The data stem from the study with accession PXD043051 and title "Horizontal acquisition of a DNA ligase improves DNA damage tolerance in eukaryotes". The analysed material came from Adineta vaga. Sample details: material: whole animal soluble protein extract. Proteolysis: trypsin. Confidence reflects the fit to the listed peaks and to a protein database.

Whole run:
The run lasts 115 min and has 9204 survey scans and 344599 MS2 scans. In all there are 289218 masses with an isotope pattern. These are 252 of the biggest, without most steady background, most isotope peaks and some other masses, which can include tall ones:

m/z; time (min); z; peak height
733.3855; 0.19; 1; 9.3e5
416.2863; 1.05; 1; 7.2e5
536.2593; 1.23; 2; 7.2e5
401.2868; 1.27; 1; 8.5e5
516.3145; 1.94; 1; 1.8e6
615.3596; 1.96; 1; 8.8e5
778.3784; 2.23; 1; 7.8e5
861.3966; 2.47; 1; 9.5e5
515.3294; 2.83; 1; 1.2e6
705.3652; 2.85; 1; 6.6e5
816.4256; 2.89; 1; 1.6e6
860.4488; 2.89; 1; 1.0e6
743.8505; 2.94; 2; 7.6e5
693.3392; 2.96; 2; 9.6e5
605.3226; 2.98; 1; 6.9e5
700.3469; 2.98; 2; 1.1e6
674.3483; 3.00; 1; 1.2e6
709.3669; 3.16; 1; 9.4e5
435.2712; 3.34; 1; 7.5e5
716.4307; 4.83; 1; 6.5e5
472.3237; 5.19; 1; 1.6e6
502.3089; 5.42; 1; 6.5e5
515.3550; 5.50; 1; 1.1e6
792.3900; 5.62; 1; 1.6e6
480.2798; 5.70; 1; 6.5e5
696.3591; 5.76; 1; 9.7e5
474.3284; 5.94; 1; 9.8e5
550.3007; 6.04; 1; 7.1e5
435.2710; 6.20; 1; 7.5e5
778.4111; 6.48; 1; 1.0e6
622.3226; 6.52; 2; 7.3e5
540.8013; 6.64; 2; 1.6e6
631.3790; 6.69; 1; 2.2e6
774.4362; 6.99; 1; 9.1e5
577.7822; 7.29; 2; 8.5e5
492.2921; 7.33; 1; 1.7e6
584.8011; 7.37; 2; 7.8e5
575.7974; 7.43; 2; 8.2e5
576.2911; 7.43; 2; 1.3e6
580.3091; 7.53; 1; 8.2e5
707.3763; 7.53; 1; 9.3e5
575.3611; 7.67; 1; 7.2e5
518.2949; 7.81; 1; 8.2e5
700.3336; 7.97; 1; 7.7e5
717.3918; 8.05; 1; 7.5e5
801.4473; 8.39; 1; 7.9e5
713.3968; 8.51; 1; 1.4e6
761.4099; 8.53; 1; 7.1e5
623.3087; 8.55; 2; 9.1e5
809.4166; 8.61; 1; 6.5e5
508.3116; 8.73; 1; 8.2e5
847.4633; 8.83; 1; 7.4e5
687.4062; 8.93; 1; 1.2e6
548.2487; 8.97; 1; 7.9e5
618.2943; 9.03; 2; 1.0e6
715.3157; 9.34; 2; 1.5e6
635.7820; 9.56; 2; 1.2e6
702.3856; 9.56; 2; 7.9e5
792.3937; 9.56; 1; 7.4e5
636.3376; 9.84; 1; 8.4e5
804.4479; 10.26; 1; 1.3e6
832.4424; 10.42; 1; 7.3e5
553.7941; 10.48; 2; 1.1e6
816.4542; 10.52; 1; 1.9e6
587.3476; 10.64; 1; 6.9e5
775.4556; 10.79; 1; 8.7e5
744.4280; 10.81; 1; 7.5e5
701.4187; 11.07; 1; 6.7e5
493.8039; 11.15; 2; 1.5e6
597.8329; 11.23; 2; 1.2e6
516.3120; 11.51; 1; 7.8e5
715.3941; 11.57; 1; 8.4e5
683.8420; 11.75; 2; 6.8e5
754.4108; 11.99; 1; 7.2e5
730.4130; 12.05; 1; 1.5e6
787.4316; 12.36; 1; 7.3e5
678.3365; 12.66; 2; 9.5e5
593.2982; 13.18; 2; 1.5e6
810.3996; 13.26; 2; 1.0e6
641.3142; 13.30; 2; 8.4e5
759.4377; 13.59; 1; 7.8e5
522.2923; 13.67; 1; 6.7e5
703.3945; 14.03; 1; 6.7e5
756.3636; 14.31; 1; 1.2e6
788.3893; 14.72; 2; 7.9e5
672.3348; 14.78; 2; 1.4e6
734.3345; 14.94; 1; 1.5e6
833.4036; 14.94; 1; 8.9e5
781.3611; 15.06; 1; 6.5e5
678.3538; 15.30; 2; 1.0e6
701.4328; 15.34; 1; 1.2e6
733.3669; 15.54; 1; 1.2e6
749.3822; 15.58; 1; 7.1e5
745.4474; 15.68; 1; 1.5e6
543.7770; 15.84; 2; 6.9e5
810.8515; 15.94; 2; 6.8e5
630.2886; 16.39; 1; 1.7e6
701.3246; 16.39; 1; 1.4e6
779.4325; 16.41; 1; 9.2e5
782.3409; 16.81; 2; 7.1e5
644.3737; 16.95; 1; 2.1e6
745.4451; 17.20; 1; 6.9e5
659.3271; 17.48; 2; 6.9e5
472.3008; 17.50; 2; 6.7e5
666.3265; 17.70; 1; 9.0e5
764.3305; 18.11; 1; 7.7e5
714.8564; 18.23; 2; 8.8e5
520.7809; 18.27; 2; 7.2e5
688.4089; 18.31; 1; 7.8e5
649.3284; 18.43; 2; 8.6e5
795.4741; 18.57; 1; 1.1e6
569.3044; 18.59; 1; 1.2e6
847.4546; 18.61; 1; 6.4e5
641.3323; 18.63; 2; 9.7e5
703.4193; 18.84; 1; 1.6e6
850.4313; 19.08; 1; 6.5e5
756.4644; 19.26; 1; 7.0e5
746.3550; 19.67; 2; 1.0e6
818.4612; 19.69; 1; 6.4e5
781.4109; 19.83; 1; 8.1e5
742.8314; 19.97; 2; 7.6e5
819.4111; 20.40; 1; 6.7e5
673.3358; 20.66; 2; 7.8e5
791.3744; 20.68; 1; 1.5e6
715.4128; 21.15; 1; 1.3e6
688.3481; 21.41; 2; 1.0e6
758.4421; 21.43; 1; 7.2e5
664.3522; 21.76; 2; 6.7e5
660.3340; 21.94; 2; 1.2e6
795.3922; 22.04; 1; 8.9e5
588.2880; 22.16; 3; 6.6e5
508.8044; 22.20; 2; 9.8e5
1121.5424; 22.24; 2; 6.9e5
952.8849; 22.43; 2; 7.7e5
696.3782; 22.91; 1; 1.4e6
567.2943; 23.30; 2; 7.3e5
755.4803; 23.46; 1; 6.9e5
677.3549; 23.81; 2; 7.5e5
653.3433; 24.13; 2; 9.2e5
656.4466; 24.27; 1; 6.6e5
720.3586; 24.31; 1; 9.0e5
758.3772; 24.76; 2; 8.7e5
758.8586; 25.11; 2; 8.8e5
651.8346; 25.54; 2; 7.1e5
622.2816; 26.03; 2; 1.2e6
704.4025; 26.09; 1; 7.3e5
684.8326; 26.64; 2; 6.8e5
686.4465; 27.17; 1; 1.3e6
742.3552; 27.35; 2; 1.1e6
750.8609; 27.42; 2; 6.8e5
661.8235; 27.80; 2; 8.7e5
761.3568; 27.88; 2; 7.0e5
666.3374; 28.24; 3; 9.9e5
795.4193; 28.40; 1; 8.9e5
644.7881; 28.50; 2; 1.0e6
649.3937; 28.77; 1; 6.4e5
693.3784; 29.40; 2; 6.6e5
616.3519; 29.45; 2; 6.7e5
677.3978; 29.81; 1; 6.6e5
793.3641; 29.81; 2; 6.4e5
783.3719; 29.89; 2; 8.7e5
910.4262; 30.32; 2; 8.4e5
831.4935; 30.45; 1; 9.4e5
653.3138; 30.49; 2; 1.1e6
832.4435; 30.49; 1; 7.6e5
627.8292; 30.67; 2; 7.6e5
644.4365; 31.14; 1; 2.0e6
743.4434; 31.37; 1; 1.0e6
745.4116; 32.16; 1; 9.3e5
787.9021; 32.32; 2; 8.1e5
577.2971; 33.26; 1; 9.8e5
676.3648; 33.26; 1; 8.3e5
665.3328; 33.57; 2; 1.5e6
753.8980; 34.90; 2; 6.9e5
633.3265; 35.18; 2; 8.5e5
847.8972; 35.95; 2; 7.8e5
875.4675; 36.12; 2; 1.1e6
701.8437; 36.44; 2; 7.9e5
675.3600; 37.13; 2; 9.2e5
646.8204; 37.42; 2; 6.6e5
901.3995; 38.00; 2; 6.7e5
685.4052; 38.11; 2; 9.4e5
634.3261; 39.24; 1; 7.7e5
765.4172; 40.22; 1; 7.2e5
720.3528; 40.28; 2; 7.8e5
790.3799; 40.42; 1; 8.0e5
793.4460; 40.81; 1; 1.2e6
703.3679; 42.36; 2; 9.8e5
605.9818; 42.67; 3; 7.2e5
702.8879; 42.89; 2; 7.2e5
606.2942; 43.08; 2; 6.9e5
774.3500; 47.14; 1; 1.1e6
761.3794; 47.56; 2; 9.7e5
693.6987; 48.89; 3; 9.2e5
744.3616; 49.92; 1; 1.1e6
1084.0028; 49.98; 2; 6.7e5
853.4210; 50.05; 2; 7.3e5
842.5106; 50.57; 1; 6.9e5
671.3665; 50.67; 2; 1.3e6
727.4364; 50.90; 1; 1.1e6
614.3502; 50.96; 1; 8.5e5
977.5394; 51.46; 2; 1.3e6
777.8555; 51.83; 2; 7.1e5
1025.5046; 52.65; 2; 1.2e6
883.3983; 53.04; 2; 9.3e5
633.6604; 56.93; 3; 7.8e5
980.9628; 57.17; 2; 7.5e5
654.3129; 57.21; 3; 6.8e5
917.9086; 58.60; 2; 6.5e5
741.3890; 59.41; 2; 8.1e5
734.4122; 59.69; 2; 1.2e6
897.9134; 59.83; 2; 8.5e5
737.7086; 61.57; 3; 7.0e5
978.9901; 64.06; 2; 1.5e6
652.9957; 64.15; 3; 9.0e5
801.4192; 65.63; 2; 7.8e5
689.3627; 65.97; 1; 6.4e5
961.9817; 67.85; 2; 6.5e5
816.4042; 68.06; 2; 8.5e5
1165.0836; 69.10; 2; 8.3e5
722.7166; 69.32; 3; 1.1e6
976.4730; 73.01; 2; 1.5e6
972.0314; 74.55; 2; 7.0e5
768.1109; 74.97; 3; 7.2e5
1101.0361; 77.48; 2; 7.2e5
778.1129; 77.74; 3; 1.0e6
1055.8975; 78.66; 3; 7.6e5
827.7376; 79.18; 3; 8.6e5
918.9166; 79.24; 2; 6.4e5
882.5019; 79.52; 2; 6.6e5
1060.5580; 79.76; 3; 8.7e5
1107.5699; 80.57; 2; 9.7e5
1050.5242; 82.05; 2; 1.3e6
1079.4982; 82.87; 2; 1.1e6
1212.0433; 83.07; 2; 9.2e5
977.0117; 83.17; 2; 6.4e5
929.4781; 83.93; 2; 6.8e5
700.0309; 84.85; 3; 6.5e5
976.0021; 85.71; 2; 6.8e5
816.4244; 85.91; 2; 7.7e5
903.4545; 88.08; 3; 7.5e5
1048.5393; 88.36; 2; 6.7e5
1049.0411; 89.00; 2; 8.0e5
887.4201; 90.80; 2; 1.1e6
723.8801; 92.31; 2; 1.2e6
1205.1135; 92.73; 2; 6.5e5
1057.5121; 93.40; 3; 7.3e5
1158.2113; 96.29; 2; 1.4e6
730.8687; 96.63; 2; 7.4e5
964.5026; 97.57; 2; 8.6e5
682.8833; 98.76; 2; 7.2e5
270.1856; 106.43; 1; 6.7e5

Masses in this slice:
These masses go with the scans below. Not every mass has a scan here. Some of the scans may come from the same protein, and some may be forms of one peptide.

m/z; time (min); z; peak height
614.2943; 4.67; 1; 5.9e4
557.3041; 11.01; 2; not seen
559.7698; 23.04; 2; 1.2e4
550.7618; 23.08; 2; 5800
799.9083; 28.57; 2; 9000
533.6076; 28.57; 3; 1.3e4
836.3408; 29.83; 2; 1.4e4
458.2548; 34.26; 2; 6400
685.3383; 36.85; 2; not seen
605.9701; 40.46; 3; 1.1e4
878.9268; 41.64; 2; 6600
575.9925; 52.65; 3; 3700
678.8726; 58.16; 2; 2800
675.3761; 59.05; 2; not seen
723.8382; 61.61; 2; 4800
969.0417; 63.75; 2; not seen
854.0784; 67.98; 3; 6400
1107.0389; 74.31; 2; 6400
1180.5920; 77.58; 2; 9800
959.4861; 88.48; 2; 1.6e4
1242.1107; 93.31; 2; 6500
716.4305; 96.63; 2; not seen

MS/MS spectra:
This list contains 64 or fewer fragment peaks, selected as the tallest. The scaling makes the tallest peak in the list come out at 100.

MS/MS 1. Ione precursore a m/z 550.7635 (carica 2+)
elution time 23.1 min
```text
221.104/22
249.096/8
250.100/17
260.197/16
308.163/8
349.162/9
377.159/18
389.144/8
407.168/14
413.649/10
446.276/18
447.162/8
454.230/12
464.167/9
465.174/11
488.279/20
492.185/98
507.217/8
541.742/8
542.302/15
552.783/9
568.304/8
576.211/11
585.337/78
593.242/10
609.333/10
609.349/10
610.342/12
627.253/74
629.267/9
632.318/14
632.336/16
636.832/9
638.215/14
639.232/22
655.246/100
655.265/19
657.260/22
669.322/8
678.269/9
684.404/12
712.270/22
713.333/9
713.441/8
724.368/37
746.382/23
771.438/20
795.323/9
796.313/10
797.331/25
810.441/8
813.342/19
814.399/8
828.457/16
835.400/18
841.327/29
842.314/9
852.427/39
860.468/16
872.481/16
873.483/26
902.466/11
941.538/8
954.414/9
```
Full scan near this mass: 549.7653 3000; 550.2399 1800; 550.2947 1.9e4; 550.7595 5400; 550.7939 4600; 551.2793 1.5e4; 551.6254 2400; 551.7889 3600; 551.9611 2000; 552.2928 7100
Leading candidate: (pyro)-EHQDYWIK
ID confidence: more likely than not, 65%
Close rivals: none
Protein: dTDP-D-glucose 4,6-dehydratase (OXD698_LOCUS10294, A0A818SWQ6, Adineta steineri), if the peptide is right
Fragment annotation:
m/z 260.197: y2
m/z 446.276: y3
m/z 609.333: y4
m/z 724.368: y5
m/z 852.427: y6
m/z 249.096: b2
m/z 377.159: b3
m/z 492.185: b4
m/z 655.246: b5
m/z 841.327: b6
m/z 954.414: b7
m/z 835.400: y6-NH3
m/z 638.215: b5-NH3
m/z 221.104: a2
m/z 349.162: a3
m/z 627.253: a5
m/z 465.174: int. DYW

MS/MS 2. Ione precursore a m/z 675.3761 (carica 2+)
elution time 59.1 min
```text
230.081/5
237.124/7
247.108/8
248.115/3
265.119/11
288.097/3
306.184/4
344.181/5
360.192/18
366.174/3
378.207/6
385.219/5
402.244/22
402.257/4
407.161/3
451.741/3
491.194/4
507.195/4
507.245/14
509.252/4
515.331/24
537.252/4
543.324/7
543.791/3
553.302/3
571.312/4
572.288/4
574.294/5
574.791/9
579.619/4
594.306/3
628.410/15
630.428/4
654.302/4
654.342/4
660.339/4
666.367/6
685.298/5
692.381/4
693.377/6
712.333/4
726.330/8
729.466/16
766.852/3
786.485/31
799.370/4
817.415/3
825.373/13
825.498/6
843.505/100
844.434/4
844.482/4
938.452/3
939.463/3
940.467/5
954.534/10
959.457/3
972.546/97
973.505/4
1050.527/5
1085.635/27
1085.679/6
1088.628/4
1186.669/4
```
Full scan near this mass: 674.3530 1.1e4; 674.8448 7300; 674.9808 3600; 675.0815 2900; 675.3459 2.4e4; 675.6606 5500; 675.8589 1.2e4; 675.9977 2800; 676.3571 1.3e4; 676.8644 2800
Leading candidate: YTIEGGTLLGAVR
ID confidence: almost certain, 99%
Close rivals: none
Protein: LicD/FKTN/FKRP nucleotidyltransferase domain-containing protein (EDS130_LOCUS42815, A0A814VNM9, Adineta ricciae)
Fragment annotation:
m/z 402.244: y4
m/z 515.331: y5
m/z 628.410: y6
m/z 729.466: y7
m/z 786.485: y8
m/z 843.505: y9
m/z 972.546: y10
m/z 1085.635: y11
m/z 543.324: y11++
m/z 1186.669: y12
m/z 265.119: b2
m/z 378.207: b3
m/z 507.245: b4
m/z 385.219: y4-NH3
m/z 825.498: y9-H2O
m/z 954.534: y10-H2O
m/z 247.108: b2-H2O
m/z 360.192: b3-H2O
m/z 817.415: b8-H2O
m/z 237.124: a2
m/z 666.367: precursor-H2O++
m/z 344.181: int. TIE

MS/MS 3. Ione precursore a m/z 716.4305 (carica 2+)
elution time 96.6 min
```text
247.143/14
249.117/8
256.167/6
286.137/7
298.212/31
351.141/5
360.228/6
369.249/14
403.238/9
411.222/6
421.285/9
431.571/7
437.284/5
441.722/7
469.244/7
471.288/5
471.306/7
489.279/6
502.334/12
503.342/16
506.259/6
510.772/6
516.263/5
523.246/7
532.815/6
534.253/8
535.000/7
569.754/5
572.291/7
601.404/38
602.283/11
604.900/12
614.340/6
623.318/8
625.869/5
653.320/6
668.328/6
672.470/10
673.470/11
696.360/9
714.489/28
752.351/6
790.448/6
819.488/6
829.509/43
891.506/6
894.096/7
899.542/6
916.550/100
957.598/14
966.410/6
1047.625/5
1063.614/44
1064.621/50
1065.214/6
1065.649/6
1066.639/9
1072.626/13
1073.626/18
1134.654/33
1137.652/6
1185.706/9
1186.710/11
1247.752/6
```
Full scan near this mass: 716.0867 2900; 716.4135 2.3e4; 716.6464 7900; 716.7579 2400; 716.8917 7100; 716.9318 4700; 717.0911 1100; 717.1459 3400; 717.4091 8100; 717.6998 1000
Leading candidate: LALAFSDLVTLLR
ID confidence: almost certain, 99%
Close rivals: none
Protein: Phosphoinositide phospholipase C (BJG266_LOCUS2694, A0A813PSL6, Adineta steineri)
Fragment annotation:
m/z 502.334: y4
m/z 601.404: y5
m/z 714.489: y6
m/z 829.509: y7
m/z 916.550: y8
m/z 1063.614: y9
m/z 1134.654: y10
m/z 1247.752: y11
m/z 298.212: b3
m/z 369.249: b4
m/z 256.167: int. ALA
m/z 1064.621: y9 isotope

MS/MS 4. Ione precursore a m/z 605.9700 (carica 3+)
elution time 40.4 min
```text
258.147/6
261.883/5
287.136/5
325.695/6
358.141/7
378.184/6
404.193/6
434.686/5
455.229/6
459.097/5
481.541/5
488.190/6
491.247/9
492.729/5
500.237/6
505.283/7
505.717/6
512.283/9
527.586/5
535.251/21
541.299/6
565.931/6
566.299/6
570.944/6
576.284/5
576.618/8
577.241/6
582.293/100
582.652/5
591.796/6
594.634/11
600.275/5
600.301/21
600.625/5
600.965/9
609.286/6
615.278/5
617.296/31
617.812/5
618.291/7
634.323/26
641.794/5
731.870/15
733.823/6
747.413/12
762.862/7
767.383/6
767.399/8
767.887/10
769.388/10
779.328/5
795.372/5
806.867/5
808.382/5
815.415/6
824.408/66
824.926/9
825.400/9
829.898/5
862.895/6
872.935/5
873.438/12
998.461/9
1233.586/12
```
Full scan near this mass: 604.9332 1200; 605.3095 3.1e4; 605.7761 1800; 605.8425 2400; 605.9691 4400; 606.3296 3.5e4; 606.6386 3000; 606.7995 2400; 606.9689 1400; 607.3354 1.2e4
Leading candidate: APNATKPMEEIEMVQK
ID confidence: almost certain, 99%
Close rivals: none
Protein: Probable ribosome biogenesis protein RLP24 (QVE165_LOCUS30950, A0A815DFD9, Adineta steineri)
Fragment annotation:
m/z 505.283: y4
m/z 634.323: y5
m/z 747.413: y6
m/z 1233.586: y10
m/z 617.296: y10++
m/z 731.870: y12++
m/z 767.383: y13++
m/z 824.408: y14++
m/z 872.935: y15++
m/z 582.293: y15+++
m/z 455.229: b5
m/z 535.251: b10++
m/z 591.796: b11++
m/z 258.147: y2-NH3
m/z 815.415: y14-H2O++
m/z 566.299: b6-NH3
m/z 762.862: b14-NH3++
m/z 600.301: precursor-NH3+++
m/z 287.136: int. NAT
m/z 358.141: int. PME
m/z 512.283: int. PNATK
m/z 600.275: int. PMEEI
m/z 767.887: y13++ isotope

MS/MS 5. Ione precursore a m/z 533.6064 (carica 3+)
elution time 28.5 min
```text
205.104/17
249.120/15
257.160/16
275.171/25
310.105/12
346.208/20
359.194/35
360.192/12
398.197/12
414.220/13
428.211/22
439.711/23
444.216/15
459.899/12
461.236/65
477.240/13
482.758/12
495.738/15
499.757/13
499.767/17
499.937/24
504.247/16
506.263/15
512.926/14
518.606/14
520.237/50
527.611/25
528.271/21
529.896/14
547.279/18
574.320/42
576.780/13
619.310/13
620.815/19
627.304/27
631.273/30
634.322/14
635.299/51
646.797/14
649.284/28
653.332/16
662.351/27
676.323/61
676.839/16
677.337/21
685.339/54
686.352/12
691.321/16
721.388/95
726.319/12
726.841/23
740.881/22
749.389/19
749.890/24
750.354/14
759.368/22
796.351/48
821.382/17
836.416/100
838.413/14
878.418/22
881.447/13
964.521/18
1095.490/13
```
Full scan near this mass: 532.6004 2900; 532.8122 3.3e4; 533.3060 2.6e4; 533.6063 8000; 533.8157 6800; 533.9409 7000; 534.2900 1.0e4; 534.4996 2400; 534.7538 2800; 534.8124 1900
Leading candidate: TKEFEKDFIDAQK
ID confidence: almost certain, 99%
Close rivals: none
Protein: F-BAR domain-containing protein (QVE165_LOCUS3271, A0A813RLL1, Adineta steineri)
Fragment annotation:
m/z 275.171: y2
m/z 346.208: y3
m/z 461.236: y4
m/z 574.320: y5
m/z 721.388: y6
m/z 836.416: y7
m/z 964.521: y8
m/z 482.758: y8++
m/z 547.279: y9++
m/z 620.815: y10++
m/z 685.339: y11++
m/z 749.389: y12++
m/z 359.194: b3
m/z 506.263: b4
m/z 635.299: b5
m/z 878.418: b7
m/z 439.711: b7++
m/z 627.304: b10++
m/z 726.841: b12++
m/z 257.160: y2-H2O
m/z 444.216: y4-NH3
m/z 676.323: y11-H2O++
m/z 740.881: y12-NH3++
m/z 504.247: b8-H2O++
m/z 527.611: precursor-H2O+++
m/z 428.211: int. IDAQ
m/z 520.237: int. FEKD
m/z 749.890: y12++ isotope

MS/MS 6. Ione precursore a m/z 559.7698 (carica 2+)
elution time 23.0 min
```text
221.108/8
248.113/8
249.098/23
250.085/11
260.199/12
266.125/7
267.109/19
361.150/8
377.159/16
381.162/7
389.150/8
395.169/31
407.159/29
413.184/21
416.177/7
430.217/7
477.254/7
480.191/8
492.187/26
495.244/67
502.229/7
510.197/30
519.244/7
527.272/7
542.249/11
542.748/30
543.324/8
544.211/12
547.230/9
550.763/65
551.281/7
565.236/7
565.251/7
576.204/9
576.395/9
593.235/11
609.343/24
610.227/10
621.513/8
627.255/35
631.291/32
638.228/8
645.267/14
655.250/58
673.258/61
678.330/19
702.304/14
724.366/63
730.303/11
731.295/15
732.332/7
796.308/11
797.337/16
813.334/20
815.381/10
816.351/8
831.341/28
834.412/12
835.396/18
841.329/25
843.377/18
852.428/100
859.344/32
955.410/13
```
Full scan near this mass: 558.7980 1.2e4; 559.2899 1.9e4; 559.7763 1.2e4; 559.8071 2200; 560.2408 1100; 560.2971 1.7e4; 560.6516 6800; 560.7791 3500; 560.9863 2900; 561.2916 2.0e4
Leading candidate: EHQDYWIK
ID confidence: almost certain, 99%
Close rivals: none
Protein: dTDP-D-glucose 4,6-dehydratase (OXD698_LOCUS10294, A0A818SWQ6, Adineta steineri)
Fragment annotation:
m/z 260.199: y2
m/z 609.343: y4
m/z 724.366: y5
m/z 852.428: y6
m/z 495.244: y7++
m/z 267.109: b2
m/z 395.169: b3
m/z 510.197: b4
m/z 673.258: b5
m/z 859.344: b6
m/z 834.412: y6-H2O
m/z 835.396: y6-NH3
m/z 249.098: b2-H2O
m/z 377.159: b3-H2O
m/z 492.187: b4-H2O
m/z 655.250: b5-H2O
m/z 841.329: b6-H2O
m/z 955.410: b7-NH3
m/z 645.267: a5
m/z 831.341: a6
m/z 550.763: precursor-H2O++
m/z 266.125: int. HQ
m/z 407.159: int. QDY
m/z 593.235: int. QDYW

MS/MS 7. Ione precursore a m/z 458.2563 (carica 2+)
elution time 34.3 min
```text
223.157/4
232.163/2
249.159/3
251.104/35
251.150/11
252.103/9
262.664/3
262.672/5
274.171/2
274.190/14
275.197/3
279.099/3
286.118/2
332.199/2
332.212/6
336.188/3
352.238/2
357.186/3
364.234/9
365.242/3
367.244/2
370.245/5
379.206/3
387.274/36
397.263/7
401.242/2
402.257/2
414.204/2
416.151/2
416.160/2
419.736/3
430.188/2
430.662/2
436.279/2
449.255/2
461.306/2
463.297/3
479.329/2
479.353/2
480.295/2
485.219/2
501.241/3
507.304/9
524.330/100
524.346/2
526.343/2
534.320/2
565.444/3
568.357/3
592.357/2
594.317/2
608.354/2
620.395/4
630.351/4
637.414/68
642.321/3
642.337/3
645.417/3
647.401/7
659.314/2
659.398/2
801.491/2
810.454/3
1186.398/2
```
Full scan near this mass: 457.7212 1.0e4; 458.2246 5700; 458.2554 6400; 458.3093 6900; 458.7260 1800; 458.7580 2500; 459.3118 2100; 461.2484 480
Leading candidate: DYIHLVR
ID confidence: highly likely, 90%
Close rivals: none
Protein: Probable ribosome biogenesis protein RLP24 (QVE165_LOCUS30950, A0A815DFD9, Adineta steineri)
Fragment annotation:
m/z 274.190: y2
m/z 387.274: y3
m/z 524.330: y4
m/z 262.672: y4++
m/z 637.414: y5
m/z 279.099: b2
m/z 642.321: b5
m/z 370.245: y3-NH3
m/z 507.304: y4-NH3
m/z 620.395: y5-NH3
m/z 251.104: a2
m/z 449.255: precursor-H2O++
m/z 223.157: int. IH-CO
m/z 251.150: int. IH
m/z 364.234: int. IHL

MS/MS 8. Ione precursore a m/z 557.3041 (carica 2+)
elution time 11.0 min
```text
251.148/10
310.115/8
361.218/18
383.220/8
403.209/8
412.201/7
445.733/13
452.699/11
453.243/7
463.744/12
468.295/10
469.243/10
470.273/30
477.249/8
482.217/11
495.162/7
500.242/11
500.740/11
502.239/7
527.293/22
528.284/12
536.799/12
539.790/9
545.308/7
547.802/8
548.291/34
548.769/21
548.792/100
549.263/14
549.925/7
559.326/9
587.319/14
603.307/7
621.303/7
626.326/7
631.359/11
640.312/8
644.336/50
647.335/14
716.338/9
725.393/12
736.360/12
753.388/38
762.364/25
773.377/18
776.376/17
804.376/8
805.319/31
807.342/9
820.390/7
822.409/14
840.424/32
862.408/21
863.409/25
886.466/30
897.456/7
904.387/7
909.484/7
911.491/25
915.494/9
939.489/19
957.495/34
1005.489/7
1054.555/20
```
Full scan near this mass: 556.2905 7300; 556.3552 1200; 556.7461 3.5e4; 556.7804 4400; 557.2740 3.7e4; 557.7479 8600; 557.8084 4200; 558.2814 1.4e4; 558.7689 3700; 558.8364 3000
Leading candidate: RAIEGPESVR
ID confidence: almost certain, 99%
Close rivals: none
Protein: Uncharacterized protein (EDS130_LOCUS3751, A0A813RD28, Adineta ricciae)
Fragment annotation:
m/z 361.218: y3
m/z 587.319: y5
m/z 644.336: y6
m/z 773.377: y7
m/z 886.466: y8
m/z 957.495: y9
m/z 470.273: b4
m/z 527.293: b5
m/z 753.388: b7
m/z 840.424: b8
m/z 939.489: b9
m/z 626.326: y6-H2O
m/z 453.243: b4-NH3
m/z 736.360: b7-NH3
m/z 822.409: b8-H2O
m/z 412.201: b8-NH3++
m/z 725.393: a7
m/z 911.491: a9
m/z 548.291: precursor-H2O++
m/z 548.792: precursor-NH3++

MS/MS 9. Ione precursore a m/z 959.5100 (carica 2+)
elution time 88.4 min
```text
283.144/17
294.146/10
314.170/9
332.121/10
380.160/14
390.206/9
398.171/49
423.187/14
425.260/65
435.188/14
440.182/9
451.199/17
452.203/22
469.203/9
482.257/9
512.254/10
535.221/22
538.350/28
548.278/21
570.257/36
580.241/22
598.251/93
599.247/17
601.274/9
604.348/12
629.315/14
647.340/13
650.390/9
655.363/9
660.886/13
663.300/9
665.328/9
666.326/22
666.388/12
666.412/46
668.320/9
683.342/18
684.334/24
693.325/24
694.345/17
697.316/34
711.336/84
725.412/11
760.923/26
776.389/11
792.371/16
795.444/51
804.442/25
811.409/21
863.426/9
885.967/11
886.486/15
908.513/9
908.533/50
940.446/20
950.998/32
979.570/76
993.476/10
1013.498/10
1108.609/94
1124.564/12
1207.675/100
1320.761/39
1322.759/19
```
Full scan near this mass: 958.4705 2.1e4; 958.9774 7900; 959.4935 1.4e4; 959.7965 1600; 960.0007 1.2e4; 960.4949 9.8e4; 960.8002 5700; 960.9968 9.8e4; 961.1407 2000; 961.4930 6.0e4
Leading candidate: FYSAELVEALEQLHIR
ID confidence: almost certain, 99%
Close rivals: none
Protein: non-specific serine/threonine protein kinase (EDS130_LOCUS254, A0A813MJD2, Adineta ricciae)
Fragment annotation:
m/z 425.260: y3
m/z 538.350: y4
m/z 666.412: y5
m/z 795.444: y6
m/z 908.533: y7
m/z 979.570: y8
m/z 1108.609: y9
m/z 1207.675: y10
m/z 604.348: y10++
m/z 1320.761: y11
m/z 660.886: y11++
m/z 725.412: y12++
m/z 760.923: y13++
m/z 804.442: y14++
m/z 885.967: y15++
m/z 398.171: b3
m/z 469.203: b4
m/z 598.251: b5
m/z 711.336: b6
m/z 380.160: b3-H2O
m/z 451.199: b4-H2O
m/z 580.241: b5-H2O
m/z 693.325: b6-H2O
m/z 283.144: a2
m/z 570.257: a5
m/z 683.342: a6
m/z 950.998: precursor-NH3++
m/z 314.170: int. AEL

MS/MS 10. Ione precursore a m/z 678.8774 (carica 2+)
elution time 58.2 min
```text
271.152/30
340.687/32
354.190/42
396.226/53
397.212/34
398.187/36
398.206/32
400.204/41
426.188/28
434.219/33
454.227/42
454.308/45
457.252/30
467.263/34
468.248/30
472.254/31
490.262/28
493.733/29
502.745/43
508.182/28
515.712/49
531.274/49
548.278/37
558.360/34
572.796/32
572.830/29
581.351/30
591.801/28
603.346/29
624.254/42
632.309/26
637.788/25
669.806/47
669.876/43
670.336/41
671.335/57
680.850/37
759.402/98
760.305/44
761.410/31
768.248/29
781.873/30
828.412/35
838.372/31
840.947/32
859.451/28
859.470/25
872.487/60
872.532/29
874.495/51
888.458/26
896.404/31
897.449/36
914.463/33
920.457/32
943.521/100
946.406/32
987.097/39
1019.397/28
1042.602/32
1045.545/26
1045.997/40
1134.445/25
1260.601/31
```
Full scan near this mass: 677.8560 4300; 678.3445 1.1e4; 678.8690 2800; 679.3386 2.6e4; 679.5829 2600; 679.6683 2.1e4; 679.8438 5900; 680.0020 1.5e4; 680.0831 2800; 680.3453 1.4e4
Leading candidate: QSVVALEEVINR
ID confidence: highly likely, 85%
Close rivals: none
Protein: Phosphoinositide phospholipase C (BJG266_LOCUS2694, A0A813PSL6, Adineta steineri)
Fragment annotation:
m/z 759.402: y6
m/z 872.487: y7
m/z 943.521: y8
m/z 1042.602: y9
m/z 271.152: y2-H2O
m/z 396.226: b4-H2O
m/z 397.212: b4-NH3
m/z 467.263: b5-H2O
m/z 468.248: b5-NH3
m/z 669.876: precursor-H2O++

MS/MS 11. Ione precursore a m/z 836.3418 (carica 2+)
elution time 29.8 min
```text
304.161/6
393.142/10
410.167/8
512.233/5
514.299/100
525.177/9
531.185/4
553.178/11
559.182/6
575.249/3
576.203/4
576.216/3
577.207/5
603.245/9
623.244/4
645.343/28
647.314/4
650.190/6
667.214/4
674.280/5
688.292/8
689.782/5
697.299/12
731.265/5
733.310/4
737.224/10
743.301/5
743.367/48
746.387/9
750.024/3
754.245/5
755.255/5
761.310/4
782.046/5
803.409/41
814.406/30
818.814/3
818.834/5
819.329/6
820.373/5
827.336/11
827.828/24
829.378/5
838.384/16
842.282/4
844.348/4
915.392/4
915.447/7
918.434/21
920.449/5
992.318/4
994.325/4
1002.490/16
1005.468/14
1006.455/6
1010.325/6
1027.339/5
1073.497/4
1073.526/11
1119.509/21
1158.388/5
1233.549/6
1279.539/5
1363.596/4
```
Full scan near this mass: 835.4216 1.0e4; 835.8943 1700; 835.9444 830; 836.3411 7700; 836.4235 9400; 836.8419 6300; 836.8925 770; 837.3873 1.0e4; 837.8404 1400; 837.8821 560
Leading candidate: YDNC(cam)NSDGTMPIER
ID confidence: almost certain, 99%
Close rivals: none
Protein: Alpha-galactosidase (EDS130_LOCUS27011, A0A814YR43, Adineta ricciae)
Fragment annotation:
m/z 304.161: y2
m/z 514.299: y4
m/z 645.343: y5
m/z 746.387: y6
m/z 803.409: y7
m/z 918.434: y8
m/z 1005.468: y9
m/z 1119.509: y10
m/z 1279.539: y11
m/z 697.299: y12++
m/z 393.142: b3
m/z 553.178: b4
m/z 667.214: b5
m/z 754.245: b6
m/z 1027.339: b9
m/z 1158.388: b10
m/z 688.292: y12-H2O++
m/z 650.190: b5-NH3
m/z 737.224: b6-NH3
m/z 1010.325: b9-NH3
m/z 525.177: a4
m/z 827.336: precursor-H2O++
m/z 827.828: precursor-NH3++

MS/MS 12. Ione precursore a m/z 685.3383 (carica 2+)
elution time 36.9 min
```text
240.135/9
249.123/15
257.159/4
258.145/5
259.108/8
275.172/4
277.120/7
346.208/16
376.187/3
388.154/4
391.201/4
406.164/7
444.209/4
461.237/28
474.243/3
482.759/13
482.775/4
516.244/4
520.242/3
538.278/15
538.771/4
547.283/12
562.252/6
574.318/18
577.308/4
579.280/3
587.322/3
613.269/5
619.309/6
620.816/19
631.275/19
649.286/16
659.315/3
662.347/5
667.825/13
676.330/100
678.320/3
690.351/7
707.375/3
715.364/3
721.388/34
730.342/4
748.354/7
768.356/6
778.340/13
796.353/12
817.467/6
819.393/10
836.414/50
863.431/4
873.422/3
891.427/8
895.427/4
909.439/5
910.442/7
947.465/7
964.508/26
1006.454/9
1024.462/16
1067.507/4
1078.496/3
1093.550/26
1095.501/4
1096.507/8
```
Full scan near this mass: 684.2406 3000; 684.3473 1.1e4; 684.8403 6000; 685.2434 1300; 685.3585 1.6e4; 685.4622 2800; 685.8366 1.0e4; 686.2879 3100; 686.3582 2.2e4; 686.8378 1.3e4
Relative to scan 5, this peptide measures about 229.14 Da lighter. The peaks in common include that scan's y4, y5, y6, y7, y8, y8++, y9++ and y10++. Shifted by that mass: that scan's b4 to 277.120 (b2 here), b5 to 406.164 (b3 here), b7 to 649.286 (b5 here).
Leading candidate: EFEKDFIDAQK
ID confidence: almost certain, 99%
Close rivals: none
Protein: F-BAR domain-containing protein (QVE165_LOCUS3271, A0A813RLL1, Adineta steineri)
Fragment annotation:
m/z 275.172: y2
m/z 346.208: y3
m/z 461.237: y4
m/z 574.318: y5
m/z 721.388: y6
m/z 836.414: y7
m/z 964.508: y8
m/z 482.759: y8++
m/z 1093.550: y9
m/z 547.283: y9++
m/z 620.816: y10++
m/z 277.120: b2
m/z 406.164: b3
m/z 649.286: b5
m/z 796.353: b6
m/z 909.439: b7
m/z 1024.462: b8
m/z 1095.501: b9
m/z 257.159: y2-H2O
m/z 258.145: y2-NH3
m/z 444.209: y4-NH3
m/z 819.393: y7-NH3
m/z 474.243: y8-NH3++
m/z 538.278: y9-H2O++
m/z 538.771: y9-NH3++
m/z 259.108: b2-H2O
m/z 388.154: b3-H2O
m/z 516.244: b4-H2O
m/z 631.275: b5-H2O
m/z 778.340: b6-H2O
m/z 891.427: b7-H2O
m/z 1006.454: b8-H2O
m/z 249.123: a2
m/z 768.356: a6
m/z 1067.507: a9
m/z 676.330: precursor-H2O++
m/z 376.187: int. DFI
m/z 391.201: int. KDF
m/z 520.242: int. FEKD

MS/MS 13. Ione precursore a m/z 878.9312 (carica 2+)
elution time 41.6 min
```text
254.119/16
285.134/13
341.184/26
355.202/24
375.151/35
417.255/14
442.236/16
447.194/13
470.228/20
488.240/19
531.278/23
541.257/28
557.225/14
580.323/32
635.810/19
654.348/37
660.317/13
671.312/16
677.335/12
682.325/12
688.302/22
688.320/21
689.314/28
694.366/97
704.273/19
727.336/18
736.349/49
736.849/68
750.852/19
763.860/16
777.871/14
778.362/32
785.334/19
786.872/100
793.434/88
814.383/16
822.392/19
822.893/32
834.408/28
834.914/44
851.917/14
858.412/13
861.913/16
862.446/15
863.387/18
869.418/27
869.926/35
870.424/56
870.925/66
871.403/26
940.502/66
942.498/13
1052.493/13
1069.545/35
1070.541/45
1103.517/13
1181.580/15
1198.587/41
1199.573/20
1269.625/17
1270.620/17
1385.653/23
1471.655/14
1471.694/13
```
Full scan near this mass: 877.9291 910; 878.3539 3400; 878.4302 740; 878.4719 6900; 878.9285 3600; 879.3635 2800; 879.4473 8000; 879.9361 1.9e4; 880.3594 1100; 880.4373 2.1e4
Leading candidate: LATSDAEEFVNYNKR
ID confidence: almost certain, 99%
Close rivals: none
Protein: Phosphoinositide phospholipase C (BJG266_LOCUS2694, A0A813PSL6, Adineta steineri)
Fragment annotation:
m/z 417.255: y3
m/z 580.323: y4
m/z 694.366: y5
m/z 793.434: y6
m/z 940.502: y7
m/z 1069.545: y8
m/z 1198.587: y9
m/z 1269.625: y10
m/z 1471.694: y12
m/z 736.349: y12++
m/z 786.872: y13++
m/z 822.392: y14++
m/z 488.240: b5
m/z 688.320: b7
m/z 677.335: y5-NH3
m/z 1181.580: y9-NH3
m/z 727.336: y12-H2O++
m/z 777.871: y13-H2O++
m/z 778.362: y13-NH3++
m/z 355.202: b4-H2O
m/z 470.228: b5-H2O
m/z 541.257: b6-H2O
m/z 869.926: precursor-H2O++
m/z 870.424: precursor-NH3++
m/z 375.151: int. ATSD
m/z 736.849: y12++ isotope
m/z 822.893: y14++ isotope
m/z 870.925: precursor-NH3++ isotope
m/z 1070.541: y8 isotope
m/z 1270.620: y10 isotope

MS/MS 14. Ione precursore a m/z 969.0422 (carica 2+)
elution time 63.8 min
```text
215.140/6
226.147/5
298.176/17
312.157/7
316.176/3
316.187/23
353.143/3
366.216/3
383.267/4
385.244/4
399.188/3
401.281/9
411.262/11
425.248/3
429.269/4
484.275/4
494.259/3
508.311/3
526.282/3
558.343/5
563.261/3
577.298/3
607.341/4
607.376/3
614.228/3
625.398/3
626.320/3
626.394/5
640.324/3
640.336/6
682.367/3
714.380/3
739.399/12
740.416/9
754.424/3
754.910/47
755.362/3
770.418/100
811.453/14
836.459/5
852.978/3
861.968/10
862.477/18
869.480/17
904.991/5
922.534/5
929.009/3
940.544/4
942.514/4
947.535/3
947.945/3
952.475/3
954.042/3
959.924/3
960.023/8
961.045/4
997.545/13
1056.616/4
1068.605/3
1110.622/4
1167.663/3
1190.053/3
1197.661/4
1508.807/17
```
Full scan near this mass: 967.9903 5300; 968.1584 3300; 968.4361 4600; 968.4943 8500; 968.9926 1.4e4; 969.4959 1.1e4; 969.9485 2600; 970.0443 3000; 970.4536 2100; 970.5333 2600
Leading candidate: unassigned

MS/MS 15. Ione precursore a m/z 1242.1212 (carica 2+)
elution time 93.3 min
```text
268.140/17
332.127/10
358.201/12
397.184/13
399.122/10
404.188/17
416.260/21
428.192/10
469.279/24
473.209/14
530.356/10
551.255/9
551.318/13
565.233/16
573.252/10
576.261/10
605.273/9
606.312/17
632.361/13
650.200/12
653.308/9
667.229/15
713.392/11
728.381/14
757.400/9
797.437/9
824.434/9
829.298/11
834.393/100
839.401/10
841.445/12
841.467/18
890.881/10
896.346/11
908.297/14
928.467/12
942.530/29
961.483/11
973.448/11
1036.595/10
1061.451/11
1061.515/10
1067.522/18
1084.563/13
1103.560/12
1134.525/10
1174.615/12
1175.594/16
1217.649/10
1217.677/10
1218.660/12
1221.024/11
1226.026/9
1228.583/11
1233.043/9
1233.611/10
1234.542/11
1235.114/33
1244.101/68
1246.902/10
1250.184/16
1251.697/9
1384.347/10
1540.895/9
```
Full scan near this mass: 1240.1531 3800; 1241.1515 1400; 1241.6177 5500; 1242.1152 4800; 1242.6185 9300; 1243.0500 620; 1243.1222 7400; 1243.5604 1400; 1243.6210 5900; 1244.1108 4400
Leading candidate: LNQIVC(cam)IDQPQLNIPWFNDR
ID confidence: highly likely, 90%
Close rivals: none
Protein: RAP domain-containing protein (XAT740_LOCUS40258, A0A815TWT6, Adineta ricciae)
Fragment annotation:
m/z 404.188: y3
m/z 551.255: y4
m/z 834.393: y6
m/z 1061.515: y8
m/z 1174.615: y9
m/z 469.279: b4
m/z 728.381: b6
m/z 841.467: b7
m/z 1084.563: b9
m/z 551.318: b5-NH3
m/z 824.434: b7-NH3
m/z 1067.522: b9-NH3
m/z 1233.611: precursor-NH3++

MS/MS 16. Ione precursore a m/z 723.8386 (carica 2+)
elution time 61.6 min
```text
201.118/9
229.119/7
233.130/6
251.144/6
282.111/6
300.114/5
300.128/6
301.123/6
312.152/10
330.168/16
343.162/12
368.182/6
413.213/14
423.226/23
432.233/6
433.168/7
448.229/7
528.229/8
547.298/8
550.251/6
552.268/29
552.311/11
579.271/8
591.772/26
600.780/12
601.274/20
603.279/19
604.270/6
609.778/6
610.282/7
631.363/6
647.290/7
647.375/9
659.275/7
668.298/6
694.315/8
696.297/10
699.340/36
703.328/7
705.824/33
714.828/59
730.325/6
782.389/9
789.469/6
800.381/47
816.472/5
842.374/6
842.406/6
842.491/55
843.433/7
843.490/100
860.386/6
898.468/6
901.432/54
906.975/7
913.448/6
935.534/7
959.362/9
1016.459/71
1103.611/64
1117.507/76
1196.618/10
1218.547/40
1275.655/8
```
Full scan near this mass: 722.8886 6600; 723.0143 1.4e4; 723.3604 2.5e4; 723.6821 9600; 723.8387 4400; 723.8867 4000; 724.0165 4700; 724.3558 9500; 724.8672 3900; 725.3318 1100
Leading candidate: DLTTDTTFEFEK
ID confidence: almost certain, 99%
Close rivals: none
Protein: Probable ribosome biogenesis protein RLP24 (QVE165_LOCUS30950, A0A815DFD9, Adineta steineri)
Fragment annotation:
m/z 423.226: y3
m/z 552.268: y4
m/z 699.340: y5
m/z 800.381: y6
m/z 901.432: y7
m/z 1016.459: y8
m/z 1117.507: y9
m/z 1218.547: y10
m/z 609.778: y10++
m/z 229.119: b2
m/z 330.168: b3
m/z 647.290: b6
m/z 550.251: y9-H2O++
m/z 600.780: y10-H2O++
m/z 601.274: y10-NH3++
m/z 312.152: b3-H2O
m/z 528.229: b5-H2O
m/z 730.325: b7-H2O
m/z 714.828: precursor-H2O++
m/z 610.282: y10++ isotope

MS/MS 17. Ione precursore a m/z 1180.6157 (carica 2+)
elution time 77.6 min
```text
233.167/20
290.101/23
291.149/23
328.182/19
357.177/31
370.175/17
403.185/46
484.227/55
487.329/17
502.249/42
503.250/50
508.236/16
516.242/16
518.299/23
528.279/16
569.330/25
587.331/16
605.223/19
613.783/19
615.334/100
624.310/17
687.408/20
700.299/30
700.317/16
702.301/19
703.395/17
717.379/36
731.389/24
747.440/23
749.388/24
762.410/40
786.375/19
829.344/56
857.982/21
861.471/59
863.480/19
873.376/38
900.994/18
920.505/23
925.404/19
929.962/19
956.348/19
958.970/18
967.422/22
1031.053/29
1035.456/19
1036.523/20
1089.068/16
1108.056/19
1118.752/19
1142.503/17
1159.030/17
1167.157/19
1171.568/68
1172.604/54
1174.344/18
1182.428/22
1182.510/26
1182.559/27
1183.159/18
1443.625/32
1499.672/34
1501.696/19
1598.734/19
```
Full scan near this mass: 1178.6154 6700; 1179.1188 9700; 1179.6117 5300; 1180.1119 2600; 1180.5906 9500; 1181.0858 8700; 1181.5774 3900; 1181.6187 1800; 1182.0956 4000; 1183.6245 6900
Leading candidate: AIDNFSYNLALLHGQTDLLNK
ID confidence: about even, 40%
Close rivals: SLFNENHLAQQRVNTYAKAR (less likely, 20%)
More than one sequence is compatible with the scan.
Protein: Phosphoinositide phospholipase C (BJG266_LOCUS2694, A0A813PSL6, Adineta steineri), if the peptide is right
Fragment annotation (best match):
m/z 487.329: y4
m/z 703.395: y6
m/z 1031.053: y18++
m/z 925.404: b8

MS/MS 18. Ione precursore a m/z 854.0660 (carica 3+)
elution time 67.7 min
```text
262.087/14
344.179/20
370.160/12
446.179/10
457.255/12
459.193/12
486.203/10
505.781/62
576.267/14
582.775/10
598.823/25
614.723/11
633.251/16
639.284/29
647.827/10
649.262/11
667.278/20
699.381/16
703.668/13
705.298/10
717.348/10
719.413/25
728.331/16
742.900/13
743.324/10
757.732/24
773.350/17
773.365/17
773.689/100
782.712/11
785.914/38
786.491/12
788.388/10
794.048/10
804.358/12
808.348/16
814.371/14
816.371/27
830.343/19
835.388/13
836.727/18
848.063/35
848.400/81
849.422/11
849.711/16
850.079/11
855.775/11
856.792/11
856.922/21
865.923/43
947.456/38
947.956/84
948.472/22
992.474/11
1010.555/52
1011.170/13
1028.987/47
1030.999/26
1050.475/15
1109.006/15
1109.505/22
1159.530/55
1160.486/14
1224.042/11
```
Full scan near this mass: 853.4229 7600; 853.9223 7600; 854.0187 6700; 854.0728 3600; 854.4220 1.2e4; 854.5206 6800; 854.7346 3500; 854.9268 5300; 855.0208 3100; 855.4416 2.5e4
Leading candidate: LETC(cam)YYC(cam)SSTVWPGHGIQFVR
ID confidence: almost certain, 99%
Close rivals: none
Protein: Probable ribosome biogenesis protein RLP24 (QVE165_LOCUS30950, A0A815DFD9, Adineta steineri)
Fragment annotation:
m/z 719.413: y6
m/z 457.255: y8++
m/z 1010.555: y9
m/z 505.781: y9++
m/z 598.823: y10++
m/z 785.914: y14++
m/z 865.923: y15++
m/z 947.456: y16++
m/z 1028.987: y17++
m/z 1109.006: y18++
m/z 1159.530: y19++
m/z 1224.042: y20++
m/z 816.371: y20+++
m/z 344.179: b3
m/z 667.278: b5
m/z 830.343: b6
m/z 856.922: y15-H2O++
m/z 486.203: b4-H2O
m/z 649.262: b5-H2O
m/z 639.284: a5
m/z 848.063: precursor-H2O+++
m/z 848.400: precursor-NH3+++
m/z 262.087: int. TC(cam)
m/z 947.956: y16++ isotope
m/z 1109.505: y18++ isotope

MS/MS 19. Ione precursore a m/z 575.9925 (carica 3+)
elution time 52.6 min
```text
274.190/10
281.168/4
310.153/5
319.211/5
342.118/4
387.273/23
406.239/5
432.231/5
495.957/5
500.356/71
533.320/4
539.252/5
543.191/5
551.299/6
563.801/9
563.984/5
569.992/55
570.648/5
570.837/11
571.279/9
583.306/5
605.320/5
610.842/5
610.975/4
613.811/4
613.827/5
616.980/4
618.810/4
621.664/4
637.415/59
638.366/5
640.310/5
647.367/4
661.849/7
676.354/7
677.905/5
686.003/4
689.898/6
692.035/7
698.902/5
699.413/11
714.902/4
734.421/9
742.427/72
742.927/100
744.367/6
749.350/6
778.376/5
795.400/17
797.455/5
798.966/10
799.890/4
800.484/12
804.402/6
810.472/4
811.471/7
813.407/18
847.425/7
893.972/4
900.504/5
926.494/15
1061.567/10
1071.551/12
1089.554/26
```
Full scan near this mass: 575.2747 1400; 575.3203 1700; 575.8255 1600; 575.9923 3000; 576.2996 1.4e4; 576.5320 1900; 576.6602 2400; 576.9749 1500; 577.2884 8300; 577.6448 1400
Leading candidate: ELSTRPEIYHLLVR
ID confidence: almost certain, 99%
Close rivals: none
Protein: Phosphoinositide phospholipase C (BJG266_LOCUS2694, A0A813PSL6, Adineta steineri)
Fragment annotation:
m/z 274.190: y2
m/z 387.273: y3
m/z 500.356: y4
m/z 637.415: y5
m/z 319.211: y5++
m/z 800.484: y6
m/z 698.902: y11++
m/z 742.427: y12++
m/z 798.966: y13++
m/z 813.407: b7
m/z 926.494: b8
m/z 1089.554: b9
m/z 613.811: b10++
m/z 689.898: y11-H2O++
m/z 795.400: b7-H2O
m/z 1071.551: b9-H2O
m/z 661.849: b11-NH3++
m/z 1061.567: a9
m/z 569.992: precursor-H2O+++
m/z 640.310: int. PEIYH
m/z 742.927: y12++ isotope

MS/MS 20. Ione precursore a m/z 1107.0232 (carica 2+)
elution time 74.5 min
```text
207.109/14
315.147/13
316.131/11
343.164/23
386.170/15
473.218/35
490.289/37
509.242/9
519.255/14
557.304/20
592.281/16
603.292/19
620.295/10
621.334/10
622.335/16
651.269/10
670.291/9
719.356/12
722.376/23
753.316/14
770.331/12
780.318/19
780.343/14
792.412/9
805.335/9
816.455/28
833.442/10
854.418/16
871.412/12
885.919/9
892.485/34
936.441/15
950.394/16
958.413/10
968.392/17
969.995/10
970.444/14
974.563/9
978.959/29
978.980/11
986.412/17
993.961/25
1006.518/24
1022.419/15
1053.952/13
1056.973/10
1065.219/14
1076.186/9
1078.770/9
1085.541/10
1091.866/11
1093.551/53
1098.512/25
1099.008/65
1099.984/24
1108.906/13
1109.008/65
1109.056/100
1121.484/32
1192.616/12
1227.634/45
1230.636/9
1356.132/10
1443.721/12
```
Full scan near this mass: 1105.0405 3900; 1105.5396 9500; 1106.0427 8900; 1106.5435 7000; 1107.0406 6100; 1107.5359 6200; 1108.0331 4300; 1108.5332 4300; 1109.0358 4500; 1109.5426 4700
Leading candidate: NIDYYTSEPAGADFIMHLR
ID confidence: highly likely, 90%
Close rivals: none
Protein: RAP domain-containing protein (XAT740_LOCUS40258, A0A815TWT6, Adineta ricciae)
Fragment annotation:
m/z 816.455: y6
m/z 1227.634: y11
m/z 1443.721: y13
m/z 854.418: y15++
m/z 343.164: b3
m/z 770.331: b6
m/z 986.412: b8
m/z 651.269: b5-H2O
m/z 753.316: b6-NH3
m/z 968.392: b8-H2O
m/z 958.413: a8
m/z 1098.512: precursor-NH3++

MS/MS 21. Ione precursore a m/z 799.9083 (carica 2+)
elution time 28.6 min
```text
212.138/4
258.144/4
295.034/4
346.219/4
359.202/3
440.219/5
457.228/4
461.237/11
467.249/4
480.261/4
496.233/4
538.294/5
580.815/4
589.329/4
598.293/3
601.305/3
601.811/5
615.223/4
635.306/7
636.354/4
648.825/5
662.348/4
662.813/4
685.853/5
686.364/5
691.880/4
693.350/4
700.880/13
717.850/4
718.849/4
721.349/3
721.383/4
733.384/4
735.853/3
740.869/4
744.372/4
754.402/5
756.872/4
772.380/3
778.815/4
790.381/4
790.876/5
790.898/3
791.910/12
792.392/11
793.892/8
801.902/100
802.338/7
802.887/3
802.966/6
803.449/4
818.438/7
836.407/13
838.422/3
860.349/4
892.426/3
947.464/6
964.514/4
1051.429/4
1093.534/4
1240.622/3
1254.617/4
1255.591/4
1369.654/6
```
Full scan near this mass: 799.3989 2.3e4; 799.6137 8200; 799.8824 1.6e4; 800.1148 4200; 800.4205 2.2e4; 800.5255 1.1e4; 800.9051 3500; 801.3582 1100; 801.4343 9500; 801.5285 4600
The same neutral mass as scan 5, at another charge and at about the same time. Shared peaks include that scan's b5, y4, y6, y7 and y8.
Leading candidate: TKEFEKDFIDAQK
ID confidence: almost certain, 98%
Close rivals: none
Protein: F-BAR domain-containing protein (QVE165_LOCUS3271, A0A813RLL1, Adineta steineri)
Fragment annotation:
m/z 461.237: y4
m/z 721.383: y6
m/z 836.407: y7
m/z 964.514: y8
m/z 1093.534: y9
m/z 1240.622: y10
m/z 1369.654: y11
m/z 635.306: b5
m/z 662.813: b11++
m/z 258.144: y2-NH3
m/z 947.464: y8-NH3
m/z 740.869: y12-NH3++
m/z 212.138: b2-H2O
m/z 717.850: b12-H2O++
m/z 790.898: precursor-H2O++

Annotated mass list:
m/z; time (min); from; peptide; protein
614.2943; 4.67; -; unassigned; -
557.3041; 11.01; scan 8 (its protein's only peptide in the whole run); RAIEGPESVR; Uncharacterized protein (A0A813RD28) (rests on one peptide)
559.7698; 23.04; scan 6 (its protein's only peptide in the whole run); EHQDYWIK; dTDP-D-glucose 4,6-dehydratase (A0A818SWQ6) (rests on one peptide)
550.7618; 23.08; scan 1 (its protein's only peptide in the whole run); (pyro)-EHQDYWIK (uncertain); dTDP-D-glucose 4,6-dehydratase (A0A818SWQ6), if the peptide is right (rests on one peptide)
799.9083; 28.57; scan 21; TKEFEKDFIDAQK; F-BAR domain-containing protein (A0A813RLL1)
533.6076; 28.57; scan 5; TKEFEKDFIDAQK; F-BAR domain-containing protein (A0A813RLL1)
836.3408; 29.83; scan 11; YDNC(cam)NSDGTMPIER; Alpha-galactosidase (A0A814YR43)
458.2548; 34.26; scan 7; DYIHLVR; Probable ribosome biogenesis protein RLP24 (A0A815DFD9)
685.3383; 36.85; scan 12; EFEKDFIDAQK; F-BAR domain-containing protein (A0A813RLL1)
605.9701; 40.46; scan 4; APNATKPMEEIEMVQK; Probable ribosome biogenesis protein RLP24 (A0A815DFD9)
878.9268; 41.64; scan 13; LATSDAEEFVNYNKR; Phosphoinositide phospholipase C (A0A813PSL6)
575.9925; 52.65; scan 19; ELSTRPEIYHLLVR; Phosphoinositide phospholipase C (A0A813PSL6)
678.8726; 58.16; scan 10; QSVVALEEVINR; Phosphoinositide phospholipase C (A0A813PSL6)
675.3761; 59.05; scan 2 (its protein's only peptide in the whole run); YTIEGGTLLGAVR; LicD/FKTN/FKRP nucleotidyltransferase domain-containing protein (A0A814VNM9) (rests on one peptide)
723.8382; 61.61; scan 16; DLTTDTTFEFEK; Probable ribosome biogenesis protein RLP24 (A0A815DFD9)
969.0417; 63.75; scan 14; unassigned; -
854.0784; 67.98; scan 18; LETC(cam)YYC(cam)SSTVWPGHGIQFVR; Probable ribosome biogenesis protein RLP24 (A0A815DFD9)
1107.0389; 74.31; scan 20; NIDYYTSEPAGADFIMHLR; RAP domain-containing protein (A0A815TWT6)
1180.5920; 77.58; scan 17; AIDNFSYNLALLHGQTDLLNK (only a guess); Phosphoinositide phospholipase C (A0A813PSL6), if the peptide is right
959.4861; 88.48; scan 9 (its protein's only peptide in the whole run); FYSAELVEALEQLHIR; non-specific serine/threonine protein kinase (A0A813MJD2) (rests on one peptide)
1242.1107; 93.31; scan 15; LNQIVC(cam)IDQPQLNIPWFNDR; RAP domain-containing protein (A0A815TWT6)
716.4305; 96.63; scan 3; LALAFSDLVTLLR; Phosphoinositide phospholipase C (A0A813PSL6)

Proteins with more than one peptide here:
- Scans 3, 10, 13 and 19: 4 peptides of Phosphoinositide phospholipase C (BJG266_LOCUS2694, A0A813PSL6, Adineta steineri). These scans cover residues 353-366, 635-647, 677-691 and 1032-1043 of its 1135 residues. Scan 17 may belong here too.
- Scans 4, 7, 16 and 18: 4 peptides of Probable ribosome biogenesis protein RLP24 (QVE165_LOCUS30950, A0A815DFD9, Adineta steineri). These scans cover residues 3-23, 62-73 and 129-151 of its 212 residues.
- Scans 5, 12 and 21: 2 peptides of F-BAR domain-containing protein (QVE165_LOCUS3271, A0A813RLL1, Adineta steineri). These scans cover residues 154-166 of its 325 residues.
- Scans 15 and 20: 2 peptides of RAP domain-containing protein (XAT740_LOCUS40258, A0A815TWT6, Adineta ricciae). These scans cover residues 423-441 and 716-735 of its 908 residues.